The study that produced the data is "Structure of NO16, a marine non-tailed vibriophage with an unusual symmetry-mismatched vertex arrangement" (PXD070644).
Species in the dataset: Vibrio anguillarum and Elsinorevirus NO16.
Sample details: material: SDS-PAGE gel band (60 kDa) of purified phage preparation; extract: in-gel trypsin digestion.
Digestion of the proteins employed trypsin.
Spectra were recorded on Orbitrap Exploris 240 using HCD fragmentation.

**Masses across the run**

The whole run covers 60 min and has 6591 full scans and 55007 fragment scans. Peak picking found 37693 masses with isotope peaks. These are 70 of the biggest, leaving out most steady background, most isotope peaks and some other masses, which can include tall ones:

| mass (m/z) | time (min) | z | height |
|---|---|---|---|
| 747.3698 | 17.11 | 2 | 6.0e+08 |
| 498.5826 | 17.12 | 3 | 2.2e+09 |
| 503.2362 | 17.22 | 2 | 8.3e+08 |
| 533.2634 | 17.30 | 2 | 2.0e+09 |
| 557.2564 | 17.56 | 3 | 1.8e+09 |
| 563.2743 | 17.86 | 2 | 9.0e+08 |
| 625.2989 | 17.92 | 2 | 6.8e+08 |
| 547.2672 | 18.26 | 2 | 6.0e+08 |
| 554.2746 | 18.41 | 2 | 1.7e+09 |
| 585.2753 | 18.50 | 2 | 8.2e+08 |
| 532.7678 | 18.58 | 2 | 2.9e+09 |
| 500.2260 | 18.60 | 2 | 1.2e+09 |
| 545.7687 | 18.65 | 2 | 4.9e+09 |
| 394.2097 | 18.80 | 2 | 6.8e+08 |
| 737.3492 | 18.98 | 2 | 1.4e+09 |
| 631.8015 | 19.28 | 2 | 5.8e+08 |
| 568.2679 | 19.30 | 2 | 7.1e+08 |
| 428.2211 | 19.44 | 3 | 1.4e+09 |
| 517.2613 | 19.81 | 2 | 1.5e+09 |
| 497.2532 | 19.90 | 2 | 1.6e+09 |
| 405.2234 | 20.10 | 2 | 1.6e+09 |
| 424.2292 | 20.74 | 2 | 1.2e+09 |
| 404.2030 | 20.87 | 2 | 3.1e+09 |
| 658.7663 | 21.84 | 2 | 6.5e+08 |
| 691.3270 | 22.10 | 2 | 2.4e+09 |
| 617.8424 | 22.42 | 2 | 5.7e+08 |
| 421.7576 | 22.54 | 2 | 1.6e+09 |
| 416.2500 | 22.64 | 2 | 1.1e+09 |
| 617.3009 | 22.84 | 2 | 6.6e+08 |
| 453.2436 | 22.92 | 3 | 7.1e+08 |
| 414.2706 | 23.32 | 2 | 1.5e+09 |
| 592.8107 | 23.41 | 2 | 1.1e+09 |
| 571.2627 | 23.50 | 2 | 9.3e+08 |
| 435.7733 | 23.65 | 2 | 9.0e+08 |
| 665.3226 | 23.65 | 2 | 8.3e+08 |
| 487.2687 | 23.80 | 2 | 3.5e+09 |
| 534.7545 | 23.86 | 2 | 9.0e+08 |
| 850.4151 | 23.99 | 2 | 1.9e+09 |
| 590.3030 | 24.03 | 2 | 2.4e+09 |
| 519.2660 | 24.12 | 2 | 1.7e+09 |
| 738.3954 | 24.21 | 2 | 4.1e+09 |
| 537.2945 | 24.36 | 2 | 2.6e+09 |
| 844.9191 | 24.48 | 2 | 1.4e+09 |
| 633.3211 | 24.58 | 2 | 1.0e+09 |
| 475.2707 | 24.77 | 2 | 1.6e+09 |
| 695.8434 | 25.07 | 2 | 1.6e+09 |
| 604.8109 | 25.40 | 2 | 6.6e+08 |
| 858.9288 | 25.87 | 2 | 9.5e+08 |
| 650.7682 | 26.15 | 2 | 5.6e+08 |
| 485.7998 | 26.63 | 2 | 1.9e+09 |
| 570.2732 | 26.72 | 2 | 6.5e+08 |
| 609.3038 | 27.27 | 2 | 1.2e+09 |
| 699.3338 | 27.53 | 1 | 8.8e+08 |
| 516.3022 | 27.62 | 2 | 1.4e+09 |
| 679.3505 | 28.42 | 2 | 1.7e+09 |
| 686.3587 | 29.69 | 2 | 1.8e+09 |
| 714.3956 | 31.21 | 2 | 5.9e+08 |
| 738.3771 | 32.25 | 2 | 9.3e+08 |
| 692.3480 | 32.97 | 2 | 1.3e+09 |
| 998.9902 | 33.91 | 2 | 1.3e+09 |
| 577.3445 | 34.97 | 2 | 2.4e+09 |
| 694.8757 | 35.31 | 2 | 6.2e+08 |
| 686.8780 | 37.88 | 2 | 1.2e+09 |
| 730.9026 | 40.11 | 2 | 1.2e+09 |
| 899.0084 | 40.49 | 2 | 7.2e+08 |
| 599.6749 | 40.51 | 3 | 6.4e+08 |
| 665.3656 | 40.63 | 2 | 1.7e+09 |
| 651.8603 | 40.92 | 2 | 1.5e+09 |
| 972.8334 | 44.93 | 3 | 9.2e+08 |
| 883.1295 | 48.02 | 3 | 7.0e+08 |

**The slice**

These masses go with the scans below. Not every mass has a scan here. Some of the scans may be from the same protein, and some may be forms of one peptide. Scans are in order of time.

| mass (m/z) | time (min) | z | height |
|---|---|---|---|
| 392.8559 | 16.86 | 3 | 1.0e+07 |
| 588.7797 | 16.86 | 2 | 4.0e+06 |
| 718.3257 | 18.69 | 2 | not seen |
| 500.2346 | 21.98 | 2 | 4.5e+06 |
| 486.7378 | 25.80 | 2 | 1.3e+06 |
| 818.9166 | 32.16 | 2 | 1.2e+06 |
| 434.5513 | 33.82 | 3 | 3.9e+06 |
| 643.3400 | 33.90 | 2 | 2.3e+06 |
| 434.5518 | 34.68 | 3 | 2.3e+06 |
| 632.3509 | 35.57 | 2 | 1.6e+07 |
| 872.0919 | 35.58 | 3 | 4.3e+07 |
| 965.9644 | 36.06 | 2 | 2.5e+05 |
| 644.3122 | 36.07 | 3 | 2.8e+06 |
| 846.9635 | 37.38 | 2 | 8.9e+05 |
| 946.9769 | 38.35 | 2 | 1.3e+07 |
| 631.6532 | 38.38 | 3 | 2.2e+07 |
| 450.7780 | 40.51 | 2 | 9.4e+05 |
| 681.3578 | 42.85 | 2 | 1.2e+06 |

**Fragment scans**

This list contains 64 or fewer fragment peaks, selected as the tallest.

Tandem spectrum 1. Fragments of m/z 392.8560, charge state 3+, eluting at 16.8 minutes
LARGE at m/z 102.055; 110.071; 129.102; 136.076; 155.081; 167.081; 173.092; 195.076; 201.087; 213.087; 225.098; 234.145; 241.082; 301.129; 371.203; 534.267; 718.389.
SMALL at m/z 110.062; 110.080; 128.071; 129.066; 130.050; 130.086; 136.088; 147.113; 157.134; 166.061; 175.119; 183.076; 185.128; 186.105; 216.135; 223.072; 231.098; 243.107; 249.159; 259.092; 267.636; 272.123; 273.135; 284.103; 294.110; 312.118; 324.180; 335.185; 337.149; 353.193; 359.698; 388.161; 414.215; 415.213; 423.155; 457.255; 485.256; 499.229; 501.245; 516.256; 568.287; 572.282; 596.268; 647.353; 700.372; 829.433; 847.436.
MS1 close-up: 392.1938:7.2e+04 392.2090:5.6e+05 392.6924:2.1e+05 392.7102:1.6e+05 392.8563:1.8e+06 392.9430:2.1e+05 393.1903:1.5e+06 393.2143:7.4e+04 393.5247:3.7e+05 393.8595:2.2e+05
Fragment ions:
m/z 102.055: a_1+
m/z 110.071: imm(H)
m/z 129.102: y_1-H2O+
m/z 130.086: y_1-NH3+
m/z 136.076: imm(Y)
m/z 147.113: y_1+
m/z 157.134: AL-CO internal
m/z 173.092: EA-CO internal
m/z 183.076: EA-H2O internal
m/z 185.128: AL internal
m/z 186.105: y_3++
m/z 201.087: EA internal
m/z 216.135: y_2-H2O+
m/z 225.098: HS internal
m/z 231.098: a_2+
m/z 234.145: y_2+
m/z 241.082: b_2-H2O+
m/z 259.092: b_2+
m/z 267.636: y_4++
m/z 272.123: AEA internal
m/z 273.135: YH-CO internal
m/z 301.129: YH internal
m/z 312.118: b_3-H2O+
m/z 324.180: y_5++
m/z 353.193: y_3-H2O+
m/z 359.698: y_6++
m/z 371.203: y_3+
m/z 388.161: YHS internal
m/z 414.215: LYH internal
m/z 415.213: y_7-H2O++
m/z 501.245: LYHS internal
m/z 516.256: y_4-H2O+
m/z 534.267: y_4+
m/z 647.353: y_5+
m/z 700.372: y_6-H2O+
m/z 718.389: y_6+
m/z 847.436: y_7+
Best candidate: EEAEALYHSK 99%

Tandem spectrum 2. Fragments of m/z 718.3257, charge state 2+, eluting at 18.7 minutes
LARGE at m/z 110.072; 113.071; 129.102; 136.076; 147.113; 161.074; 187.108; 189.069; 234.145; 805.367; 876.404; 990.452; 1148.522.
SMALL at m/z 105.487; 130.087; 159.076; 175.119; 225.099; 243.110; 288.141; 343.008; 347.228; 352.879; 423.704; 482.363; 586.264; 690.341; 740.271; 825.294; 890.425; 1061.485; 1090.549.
Fragment ions:
m/z 129.102: y_1-H2O+
m/z 130.087: y_1-NH3+
m/z 147.113: y_1+
m/z 159.076: SA internal
m/z 161.074: a_2+
m/z 187.108: VS internal
m/z 189.069: b_2+
m/z 234.145: y_2+
m/z 288.141: b_3+
m/z 347.228: y_3+
m/z 690.341: y_6+
m/z 805.367: y_7+
m/z 876.404: y_8+
m/z 990.452: y_9+
m/z 1061.485: y_10+
m/z 1148.522: y_11+
Best candidate: GMVSANAN[Deamidated]NNDLSK 90%
Source protein: Chemotaxis protein (EAY07_15835, A0ABD4KSX3)

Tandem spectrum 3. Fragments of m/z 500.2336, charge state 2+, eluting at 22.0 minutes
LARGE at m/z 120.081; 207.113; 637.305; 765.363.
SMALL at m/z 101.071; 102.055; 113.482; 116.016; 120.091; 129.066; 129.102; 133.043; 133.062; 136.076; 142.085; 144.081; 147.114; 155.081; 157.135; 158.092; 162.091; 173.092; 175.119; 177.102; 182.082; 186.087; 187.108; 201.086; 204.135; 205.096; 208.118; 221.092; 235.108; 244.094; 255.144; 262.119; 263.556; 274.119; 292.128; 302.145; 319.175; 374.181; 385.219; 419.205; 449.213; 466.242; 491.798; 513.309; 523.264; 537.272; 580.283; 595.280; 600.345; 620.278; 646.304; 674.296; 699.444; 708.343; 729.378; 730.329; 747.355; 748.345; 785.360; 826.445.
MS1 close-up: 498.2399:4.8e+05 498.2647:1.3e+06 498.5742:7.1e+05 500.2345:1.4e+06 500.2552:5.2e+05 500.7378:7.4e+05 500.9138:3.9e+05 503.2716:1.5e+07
Fragment ions:
m/z 101.071: GA-CO internal
m/z 120.081: imm(F)
m/z 129.066: GA internal
m/z 158.092: y_1-NH3+
m/z 175.119: y_1+
m/z 177.102: FG-CO internal
m/z 186.087: GAG internal
m/z 205.096: FG internal
m/z 207.113: a_2+
m/z 208.118: a_2+ M+1
m/z 235.108: b_2+
m/z 262.119: GGF internal
m/z 274.119: b_3-H2O+
m/z 292.128: b_3+
m/z 302.145: y_3-NH3+
m/z 319.175: y_3+
m/z 374.181: y_9-H2O++
m/z 449.213: y_4-NH3+
m/z 466.242: y_4+
m/z 523.264: y_5+
m/z 580.283: y_6+
m/z 620.278: y_7-NH3+
m/z 637.305: y_7+
m/z 708.343: y_8+
m/z 747.355: y_9-H2O+
m/z 748.345: y_9-NH3+
m/z 765.363: y_9+
Best candidate: SFGAGGGFGSR 99%

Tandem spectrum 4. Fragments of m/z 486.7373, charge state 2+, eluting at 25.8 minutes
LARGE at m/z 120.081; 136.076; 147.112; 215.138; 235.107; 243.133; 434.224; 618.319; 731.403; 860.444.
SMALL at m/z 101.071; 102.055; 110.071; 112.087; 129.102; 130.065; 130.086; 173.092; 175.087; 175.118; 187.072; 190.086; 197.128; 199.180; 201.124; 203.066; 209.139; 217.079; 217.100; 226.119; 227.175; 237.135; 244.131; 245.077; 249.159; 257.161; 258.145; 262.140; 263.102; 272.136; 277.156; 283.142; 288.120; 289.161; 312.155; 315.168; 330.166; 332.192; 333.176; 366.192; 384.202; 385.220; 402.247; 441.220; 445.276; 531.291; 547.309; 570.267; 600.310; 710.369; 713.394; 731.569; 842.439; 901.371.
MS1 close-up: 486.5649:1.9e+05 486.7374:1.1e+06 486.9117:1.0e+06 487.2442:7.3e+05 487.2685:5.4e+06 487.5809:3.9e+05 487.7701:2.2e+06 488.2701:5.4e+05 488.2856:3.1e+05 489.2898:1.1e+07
Fragment ions:
m/z 120.081: imm(F)
m/z 129.102: y_1-H2O+
m/z 130.086: y_1-NH3+
m/z 136.076: imm(Y)
m/z 147.112: y_1+
m/z 235.107: a_2+
m/z 244.131: y_2-H2O+
m/z 262.140: y_2+
m/z 263.102: b_2+
m/z 288.120: TAD internal
m/z 315.168: y_3-H2O+
m/z 333.176: y_3+
m/z 434.224: y_4+
m/z 547.309: y_5+
m/z 710.369: y_6+
Best candidate: DFYLTADK 99%
Source protein: Uncharacterized protein (EAY07_15810, A0AAW4ALW3)
Likely co-fragmented peptide: IEISELNR, 2+, precursor 487.27. Ions: y_1+ 175.118, b_2+ 243.133, y_2+ 289.161, y_3+ 402.247, y_4+ 531.291, y_5+ 618.319, y_6+ 731.403, y_7+ 860.444

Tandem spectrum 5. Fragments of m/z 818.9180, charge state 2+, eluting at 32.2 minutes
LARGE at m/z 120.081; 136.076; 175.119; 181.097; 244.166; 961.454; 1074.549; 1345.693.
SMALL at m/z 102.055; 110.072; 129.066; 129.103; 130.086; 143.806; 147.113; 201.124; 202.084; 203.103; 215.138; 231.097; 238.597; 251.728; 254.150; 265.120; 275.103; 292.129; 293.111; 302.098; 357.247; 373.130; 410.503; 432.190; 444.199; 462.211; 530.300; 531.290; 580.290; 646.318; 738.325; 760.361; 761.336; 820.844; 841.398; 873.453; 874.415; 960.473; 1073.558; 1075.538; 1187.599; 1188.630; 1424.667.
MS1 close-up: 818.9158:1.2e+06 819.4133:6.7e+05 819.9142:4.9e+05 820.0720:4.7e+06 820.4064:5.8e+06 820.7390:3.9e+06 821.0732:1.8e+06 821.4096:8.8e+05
Fragment ions:
m/z 136.076: imm(Y)
m/z 175.119: y_1+
m/z 201.124: LS internal
m/z 215.138: TI internal
m/z 275.103: b_2-NH3+
m/z 292.129: b_2+
m/z 432.190: b_4-H2O+
m/z 531.290: y_4+
m/z 646.318: y_5+
m/z 761.336: y_6+
m/z 874.415: y_7+
m/z 961.454: y_8+
m/z 1074.549: y_9+
m/z 1345.693: y_12+
Best candidate: YQGTILSIDDNLQ[Deamidated]R 65%; alternatively YQGTILSIDDN[Deamidated]LQR 25%
These differ only in where the modification sits.

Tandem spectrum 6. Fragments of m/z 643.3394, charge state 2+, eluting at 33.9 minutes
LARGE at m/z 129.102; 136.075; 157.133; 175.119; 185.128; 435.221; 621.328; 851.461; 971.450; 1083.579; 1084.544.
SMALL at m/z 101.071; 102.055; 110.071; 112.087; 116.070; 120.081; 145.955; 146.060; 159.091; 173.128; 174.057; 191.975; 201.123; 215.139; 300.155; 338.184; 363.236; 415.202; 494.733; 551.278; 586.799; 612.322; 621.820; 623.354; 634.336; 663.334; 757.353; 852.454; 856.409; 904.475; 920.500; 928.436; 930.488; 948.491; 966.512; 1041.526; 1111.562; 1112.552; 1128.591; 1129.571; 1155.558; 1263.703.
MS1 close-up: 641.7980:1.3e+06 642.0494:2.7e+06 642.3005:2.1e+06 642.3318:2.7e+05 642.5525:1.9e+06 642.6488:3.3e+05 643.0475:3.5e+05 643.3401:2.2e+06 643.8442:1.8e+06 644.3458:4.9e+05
Fragment ions:
m/z 102.055: imm(E)
m/z 112.087: imm(R-NH3)
m/z 136.075: imm(Y)
m/z 157.133: a_2+
m/z 175.119: y_1+
m/z 185.128: b_2+
m/z 338.184: y_2+
m/z 435.221: b_4+
m/z 494.733: y_8++
m/z 551.278: y_9++
m/z 586.799: y_10++
m/z 623.354: y_5+
m/z 634.336: prec-H2O++
m/z 663.334: b_6+
m/z 851.461: y_7+
m/z 920.500: a_9+
m/z 930.488: b_9-H2O+
m/z 948.491: b_9+
m/z 971.450: y_8-NH3+
m/z 1111.562: b_10+
m/z 1155.558: y_10-NH3+
Best candidate: LALDVEIATYR with a sodium ion in place of a proton (+21.982 Da); the site is not settled 90%

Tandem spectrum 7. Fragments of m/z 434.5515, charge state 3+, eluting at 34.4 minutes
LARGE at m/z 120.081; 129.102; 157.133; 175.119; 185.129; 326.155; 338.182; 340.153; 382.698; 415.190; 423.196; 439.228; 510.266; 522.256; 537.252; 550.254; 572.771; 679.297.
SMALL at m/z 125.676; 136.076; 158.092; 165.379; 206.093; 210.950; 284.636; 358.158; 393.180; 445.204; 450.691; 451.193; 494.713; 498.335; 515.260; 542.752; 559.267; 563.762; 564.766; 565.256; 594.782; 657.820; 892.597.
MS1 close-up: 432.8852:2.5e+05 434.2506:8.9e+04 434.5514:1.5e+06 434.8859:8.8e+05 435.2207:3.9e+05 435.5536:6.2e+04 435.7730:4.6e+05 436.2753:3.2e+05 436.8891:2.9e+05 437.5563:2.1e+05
Relative to scan 6, the neutral mass is about 15.97 Da heavier. Shared peaks include that scan's b_2+, y_1+ and y_2+. Moved by the same mass, divided by the ion's charge: scan 6's b_6+ to 679.297, y_9++ to 559.267, y_10++ to 594.782.
Fragment ions:
m/z 136.076: imm(Y)
m/z 157.133: a_2+
m/z 158.092: y_1-NH3+
m/z 175.119: y_1+
m/z 185.129: b_2+
m/z 338.182: y_2+
m/z 439.228: y_3+
m/z 510.266: y_4+
m/z 522.256: a_5+
m/z 550.254: b_5+
m/z 559.267: y_9++
m/z 594.782: y_10++
m/z 679.297: b_6+
Best candidate: LALDVEIATYR plus a calcium ion in place of two protons (+37.947 Da), site not determined 90%

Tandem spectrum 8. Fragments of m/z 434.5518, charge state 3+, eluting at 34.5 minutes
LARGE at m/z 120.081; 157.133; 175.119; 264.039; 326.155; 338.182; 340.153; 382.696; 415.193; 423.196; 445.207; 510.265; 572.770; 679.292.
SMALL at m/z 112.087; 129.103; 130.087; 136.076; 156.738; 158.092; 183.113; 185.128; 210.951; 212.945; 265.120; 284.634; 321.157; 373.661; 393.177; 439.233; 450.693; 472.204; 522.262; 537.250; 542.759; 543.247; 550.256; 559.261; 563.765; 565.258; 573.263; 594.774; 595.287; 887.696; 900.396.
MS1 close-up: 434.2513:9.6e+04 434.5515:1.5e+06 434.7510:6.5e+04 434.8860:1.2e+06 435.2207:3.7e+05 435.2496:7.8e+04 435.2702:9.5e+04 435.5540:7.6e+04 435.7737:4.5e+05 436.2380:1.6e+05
Same precursor as scan 7 and at about the same time. A modification may sit on another residue here, which would move the fragments between the two sites. The peaks in common include that scan's b_2+, b_6+, y_1+, y_2+, y_3+, y_4+, y_9++ and y_10++.
Fragment ions:
m/z 112.087: imm(R-NH3)
m/z 136.076: imm(Y)
m/z 157.133: a_2+
m/z 158.092: y_1-NH3+
m/z 175.119: y_1+
m/z 185.128: b_2+
m/z 321.157: y_2-NH3+
m/z 338.182: y_2+
m/z 439.233: y_3+
m/z 445.207: y_7++
m/z 510.265: y_4+
m/z 550.256: y_9-H2O++
m/z 559.261: y_9++
m/z 594.774: y_10++
m/z 679.292: b_6+
Best candidate: LALDVEIATYR + a calcium ion in place of two protons (+37.947 Da) (site open) 90%

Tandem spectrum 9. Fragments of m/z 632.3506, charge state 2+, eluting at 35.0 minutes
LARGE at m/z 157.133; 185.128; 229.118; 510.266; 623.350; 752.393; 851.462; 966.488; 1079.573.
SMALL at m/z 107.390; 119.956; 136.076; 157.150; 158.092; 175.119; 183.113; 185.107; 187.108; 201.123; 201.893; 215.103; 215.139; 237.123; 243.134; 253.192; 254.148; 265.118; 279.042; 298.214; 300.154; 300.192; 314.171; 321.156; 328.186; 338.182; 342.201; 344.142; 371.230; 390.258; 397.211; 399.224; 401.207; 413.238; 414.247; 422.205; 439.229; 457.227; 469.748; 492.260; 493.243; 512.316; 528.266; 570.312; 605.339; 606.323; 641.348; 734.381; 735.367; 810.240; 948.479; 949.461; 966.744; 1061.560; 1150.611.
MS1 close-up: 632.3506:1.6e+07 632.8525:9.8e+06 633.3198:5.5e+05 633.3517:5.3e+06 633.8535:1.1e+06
Compared with scan 6, the neutral mass is about 21.98 Da lighter. The peaks in common include scan 6's b_2+, y_1+, y_2+, y_5+ and y_7+. Shifted by that mass: that scan's b_4+ to 413.238, b_6+ to 641.348.
Fragment ions:
m/z 136.076: imm(Y)
m/z 157.133: a_2+
m/z 158.092: y_1-NH3+
m/z 175.119: y_1+
m/z 185.128: b_2+
m/z 187.108: DV-CO internal
m/z 201.123: LD-CO internal
m/z 215.103: DV internal
m/z 215.139: EI-CO internal
m/z 229.118: LD internal
m/z 237.123: TY-CO internal
m/z 243.134: EI internal
m/z 265.118: TY internal
m/z 298.214: b_3+
m/z 300.154: ALD internal
m/z 314.171: EIA internal
m/z 321.156: y_2-NH3+
m/z 328.186: LDV internal
m/z 338.182: y_2+
m/z 342.201: VEI internal
m/z 344.142: DVE internal
m/z 399.224: ALDV internal
m/z 413.238: b_4+
m/z 422.205: y_3-NH3+
m/z 439.229: y_3+
m/z 457.227: LDVE internal
m/z 492.260: y_4-H2O+
m/z 493.243: y_4-NH3+
m/z 510.266: y_4+
m/z 605.339: y_5-H2O+
m/z 606.323: y_5-NH3+
m/z 623.350: y_5+
m/z 641.348: b_6+
m/z 734.381: y_6-H2O+
m/z 735.367: y_6-NH3+
m/z 752.393: y_6+
m/z 851.462: y_7+
m/z 948.479: y_8-H2O+
m/z 949.461: y_8-NH3+
m/z 966.488: y_8+
m/z 1061.560: y_9-H2O+
m/z 1079.573: y_9+
m/z 1150.611: y_10+
Best candidate: LALDVEIATYR 99%

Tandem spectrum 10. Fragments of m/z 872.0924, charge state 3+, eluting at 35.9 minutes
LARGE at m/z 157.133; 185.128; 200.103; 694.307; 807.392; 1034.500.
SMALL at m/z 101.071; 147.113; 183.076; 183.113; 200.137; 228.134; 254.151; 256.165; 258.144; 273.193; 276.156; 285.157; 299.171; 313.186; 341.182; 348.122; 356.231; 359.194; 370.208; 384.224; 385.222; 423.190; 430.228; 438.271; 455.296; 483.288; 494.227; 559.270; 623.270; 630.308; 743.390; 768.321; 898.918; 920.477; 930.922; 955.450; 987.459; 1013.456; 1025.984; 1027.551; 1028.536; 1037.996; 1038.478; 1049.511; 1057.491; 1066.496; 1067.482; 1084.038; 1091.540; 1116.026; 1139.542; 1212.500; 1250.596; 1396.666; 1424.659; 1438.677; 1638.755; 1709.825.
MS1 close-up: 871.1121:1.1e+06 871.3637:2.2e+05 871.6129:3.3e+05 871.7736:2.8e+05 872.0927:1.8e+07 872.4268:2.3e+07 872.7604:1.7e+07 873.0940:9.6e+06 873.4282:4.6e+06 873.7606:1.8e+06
Fragment ions: nothing assigned
Best candidate: none found

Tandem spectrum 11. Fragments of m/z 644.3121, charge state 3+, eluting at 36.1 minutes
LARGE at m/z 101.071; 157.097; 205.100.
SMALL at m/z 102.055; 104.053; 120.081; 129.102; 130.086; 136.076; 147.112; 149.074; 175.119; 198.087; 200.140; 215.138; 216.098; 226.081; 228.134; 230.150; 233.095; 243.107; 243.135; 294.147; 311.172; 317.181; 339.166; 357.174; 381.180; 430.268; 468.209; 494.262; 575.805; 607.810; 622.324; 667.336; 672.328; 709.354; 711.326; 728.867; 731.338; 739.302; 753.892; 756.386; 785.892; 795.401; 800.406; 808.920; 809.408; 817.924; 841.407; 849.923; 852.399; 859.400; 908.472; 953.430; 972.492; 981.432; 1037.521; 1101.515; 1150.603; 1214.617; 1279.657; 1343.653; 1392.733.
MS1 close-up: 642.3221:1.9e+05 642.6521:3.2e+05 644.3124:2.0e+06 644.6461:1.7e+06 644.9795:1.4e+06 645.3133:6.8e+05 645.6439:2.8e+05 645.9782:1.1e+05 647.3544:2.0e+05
Fragment ions:
m/z 101.071: imm(Q)
m/z 102.055: imm(E)
m/z 104.053: imm(M)
m/z 129.102: y_1-H2O+
m/z 130.086: y_1-NH3+
m/z 147.112: y_1+
m/z 205.100: a_2+
m/z 230.150: y_2-CH4SO+
m/z 233.095: b_2+
m/z 294.147: y_2+
m/z 317.181: y_3-CH4SO+
m/z 339.166: NLE-H2O internal
m/z 357.174: NLE internal
m/z 381.180: y_3+
m/z 430.268: y_4-CH4SO+
m/z 494.262: y_4+
m/z 575.805: y_10-CH4SO++
m/z 607.810: y_10++
m/z 622.324: y_5+
m/z 672.328: y_11++
m/z 709.354: y_6+
m/z 728.867: y_12++
m/z 753.892: y_13-CH4SO++
m/z 785.892: y_13++
m/z 817.924: y_14-CH4SO++
m/z 841.407: y_14-NH3++
m/z 849.923: y_14++
m/z 981.432: b_8+
m/z 1037.521: y_9-CH4SO+
m/z 1101.515: y_9+
m/z 1150.603: y_10-CH4SO+
m/z 1214.617: y_10+
m/z 1279.657: y_11-CH4SO+
m/z 1343.653: y_11+
m/z 1392.733: y_12-CH4SO+
Best candidate: TMQNLEIELQSQLSM[Oxidation]K, carrying a sodium ion in place of a proton (+21.982 Da) at an undetermined site 90%

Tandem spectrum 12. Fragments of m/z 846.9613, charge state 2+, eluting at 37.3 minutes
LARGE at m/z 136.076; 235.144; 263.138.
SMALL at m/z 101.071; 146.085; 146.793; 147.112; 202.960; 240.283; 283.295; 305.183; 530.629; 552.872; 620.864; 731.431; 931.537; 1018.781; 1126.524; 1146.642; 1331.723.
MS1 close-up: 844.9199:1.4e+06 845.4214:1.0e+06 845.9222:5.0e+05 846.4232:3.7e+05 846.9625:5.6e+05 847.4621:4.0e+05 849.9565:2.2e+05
Fragment ions:
m/z 101.071: imm(Q)
m/z 136.076: imm(Y)
m/z 147.112: y_1+
m/z 235.144: a_2+
m/z 263.138: b_2+
m/z 305.183: y_3+
m/z 731.431: y_7+
m/z 931.537: y_9+
m/z 1146.642: y_11+
m/z 1331.723: y_13+
Best candidate: YVVGQNTSLAELLGTK 90%
Source protein: Chemotaxis protein (EAY07_15835, A0ABD4KSX3)

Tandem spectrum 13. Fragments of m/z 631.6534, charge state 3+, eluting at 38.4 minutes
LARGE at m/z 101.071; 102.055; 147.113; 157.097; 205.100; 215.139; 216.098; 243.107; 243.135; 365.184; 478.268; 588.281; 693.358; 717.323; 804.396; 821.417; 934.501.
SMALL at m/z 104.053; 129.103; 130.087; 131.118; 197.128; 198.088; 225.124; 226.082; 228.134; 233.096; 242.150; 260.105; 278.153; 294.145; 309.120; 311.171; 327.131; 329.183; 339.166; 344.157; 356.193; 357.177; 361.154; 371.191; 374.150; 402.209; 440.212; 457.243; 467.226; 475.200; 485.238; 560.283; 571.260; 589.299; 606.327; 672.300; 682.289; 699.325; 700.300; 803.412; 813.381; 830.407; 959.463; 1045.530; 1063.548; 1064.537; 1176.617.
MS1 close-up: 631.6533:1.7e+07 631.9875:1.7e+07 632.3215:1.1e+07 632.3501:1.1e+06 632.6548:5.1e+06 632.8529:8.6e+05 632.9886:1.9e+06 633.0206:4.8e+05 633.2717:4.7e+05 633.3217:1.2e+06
Relative to scan 11, the neutral mass is about 37.98 Da lighter. The peaks in common include that scan's b_2+ and y_1+. Shifted by that mass: that scan's y_9+ to 1063.548.
Fragment ions:
m/z 101.071: imm(Q)
m/z 102.055: imm(E)
m/z 104.053: imm(M)
m/z 129.103: y_1-H2O+
m/z 130.087: y_1-NH3+
m/z 147.113: y_1+
m/z 198.088: QS-H2O internal
m/z 205.100: a_2+
m/z 215.139: LE-CO internal
m/z 216.098: QS internal
m/z 225.124: LE-H2O internal
m/z 228.134: NL internal
m/z 233.096: b_2+
m/z 242.150: LQ internal
m/z 243.107: QN internal
m/z 243.135: LE internal
m/z 260.105: MQ internal
m/z 278.153: y_2+
m/z 311.171: LQS-H2O internal
m/z 329.183: LQS internal
m/z 339.166: NLE-H2O internal
m/z 344.157: QSQ internal
m/z 356.193: QNL internal
m/z 357.177: NLE internal
m/z 361.154: b_3+
m/z 365.184: y_3+
m/z 371.191: ELQ internal
m/z 374.150: MQN internal
m/z 402.209: y_7-H2O++
m/z 457.243: LQSQ internal
m/z 475.200: b_4+
m/z 478.268: y_4+
m/z 485.238: QNLE internal
m/z 560.283: a_5+
m/z 588.281: b_5+
m/z 589.299: y_5-NH3+
m/z 606.327: y_5+
m/z 693.358: y_6+
m/z 700.300: b_6-NH3+
m/z 717.323: b_6+
m/z 803.412: y_7-H2O+
m/z 804.396: y_7-NH3+
m/z 813.381: b_7-NH3+
m/z 821.417: y_7+
m/z 830.407: b_7+
m/z 934.501: y_8+
m/z 1045.530: y_9-H2O+
m/z 1063.548: y_9+
Best candidate: TMQNLEIELQSQLSMK 99%

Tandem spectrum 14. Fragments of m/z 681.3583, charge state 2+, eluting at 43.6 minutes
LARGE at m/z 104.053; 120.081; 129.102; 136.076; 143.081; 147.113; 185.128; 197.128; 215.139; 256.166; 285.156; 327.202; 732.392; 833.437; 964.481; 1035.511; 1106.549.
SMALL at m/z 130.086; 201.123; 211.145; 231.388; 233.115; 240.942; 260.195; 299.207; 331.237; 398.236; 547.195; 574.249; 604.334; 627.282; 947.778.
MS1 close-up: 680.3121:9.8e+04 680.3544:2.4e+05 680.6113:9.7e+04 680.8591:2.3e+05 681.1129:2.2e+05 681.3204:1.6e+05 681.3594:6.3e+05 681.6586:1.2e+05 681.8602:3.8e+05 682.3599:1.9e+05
Fragment ions:
m/z 104.053: imm(M)
m/z 129.102: y_1-H2O+
m/z 130.086: y_1-NH3+
m/z 143.081: b_2+
m/z 147.113: y_1+
m/z 185.128: AL internal
m/z 256.166: b_3+
m/z 260.195: y_2+
m/z 299.207: a_4+
m/z 327.202: b_4+
m/z 331.237: y_3+
m/z 398.236: b_5+
m/z 604.334: y_6+
m/z 732.392: y_8+
m/z 833.437: y_9+
m/z 964.481: y_10+
m/z 1035.511: y_11+
m/z 1106.549: y_12+
Best candidate: AALAAMTGASDAAIK 99%
Source protein: Chemotaxis protein (EAY07_15835, A0ABD4KSX3)

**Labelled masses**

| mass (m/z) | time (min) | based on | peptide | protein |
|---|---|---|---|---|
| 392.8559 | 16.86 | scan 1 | EEAEALYHSK | - |
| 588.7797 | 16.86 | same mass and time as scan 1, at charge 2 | EEAEALYHSK | - |
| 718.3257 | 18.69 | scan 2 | GMVSANAN[Deamidated]NNDLSK | Chemotaxis protein (A0ABD4KSX3) |
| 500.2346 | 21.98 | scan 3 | SFGAGGGFGSR | - |
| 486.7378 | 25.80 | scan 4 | DFYLTADK | Uncharacterized protein (A0AAW4ALW3) |
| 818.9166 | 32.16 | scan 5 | YQGTILSIDDNLQ[Deamidated]R (site uncertain) | - |
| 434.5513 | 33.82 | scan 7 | LALDVEIATYR and a calcium ion in place of two protons (+37.947 Da), position not fixed by the fragments | - |
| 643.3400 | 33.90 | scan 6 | LALDVEIATYR plus a sodium ion in place of a proton (+21.982 Da), site not determined | - |
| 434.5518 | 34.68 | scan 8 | LALDVEIATYR, carrying a calcium ion in place of two protons (+37.947 Da) at an undetermined site | - |
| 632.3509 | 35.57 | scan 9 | LALDVEIATYR | - |
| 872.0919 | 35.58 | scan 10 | unassigned | - |
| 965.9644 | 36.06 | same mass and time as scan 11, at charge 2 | TMQNLEIELQSQLSM[Oxidation]K with a sodium ion in place of a proton (+21.982 Da) (unlocalised) | - |
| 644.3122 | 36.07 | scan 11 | TMQNLEIELQSQLSM[Oxidation]K with a sodium ion in place of a proton (+21.982 Da); the site is not settled | - |
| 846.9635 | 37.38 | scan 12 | YVVGQNTSLAELLGTK | Chemotaxis protein (A0ABD4KSX3) |
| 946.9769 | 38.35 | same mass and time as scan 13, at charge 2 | TMQNLEIELQSQLSMK | - |
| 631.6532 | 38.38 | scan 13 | TMQNLEIELQSQLSMK | - |
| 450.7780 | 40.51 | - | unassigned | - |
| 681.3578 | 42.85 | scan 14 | AALAAMTGASDAAIK | Chemotaxis protein (A0ABD4KSX3) |

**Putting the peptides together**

- Scans 2, 12 and 14: 3 peptides of Chemotaxis protein (EAY07_15835, A0ABD4KSX3). These scans cover residues 53-97 of its 149 residues.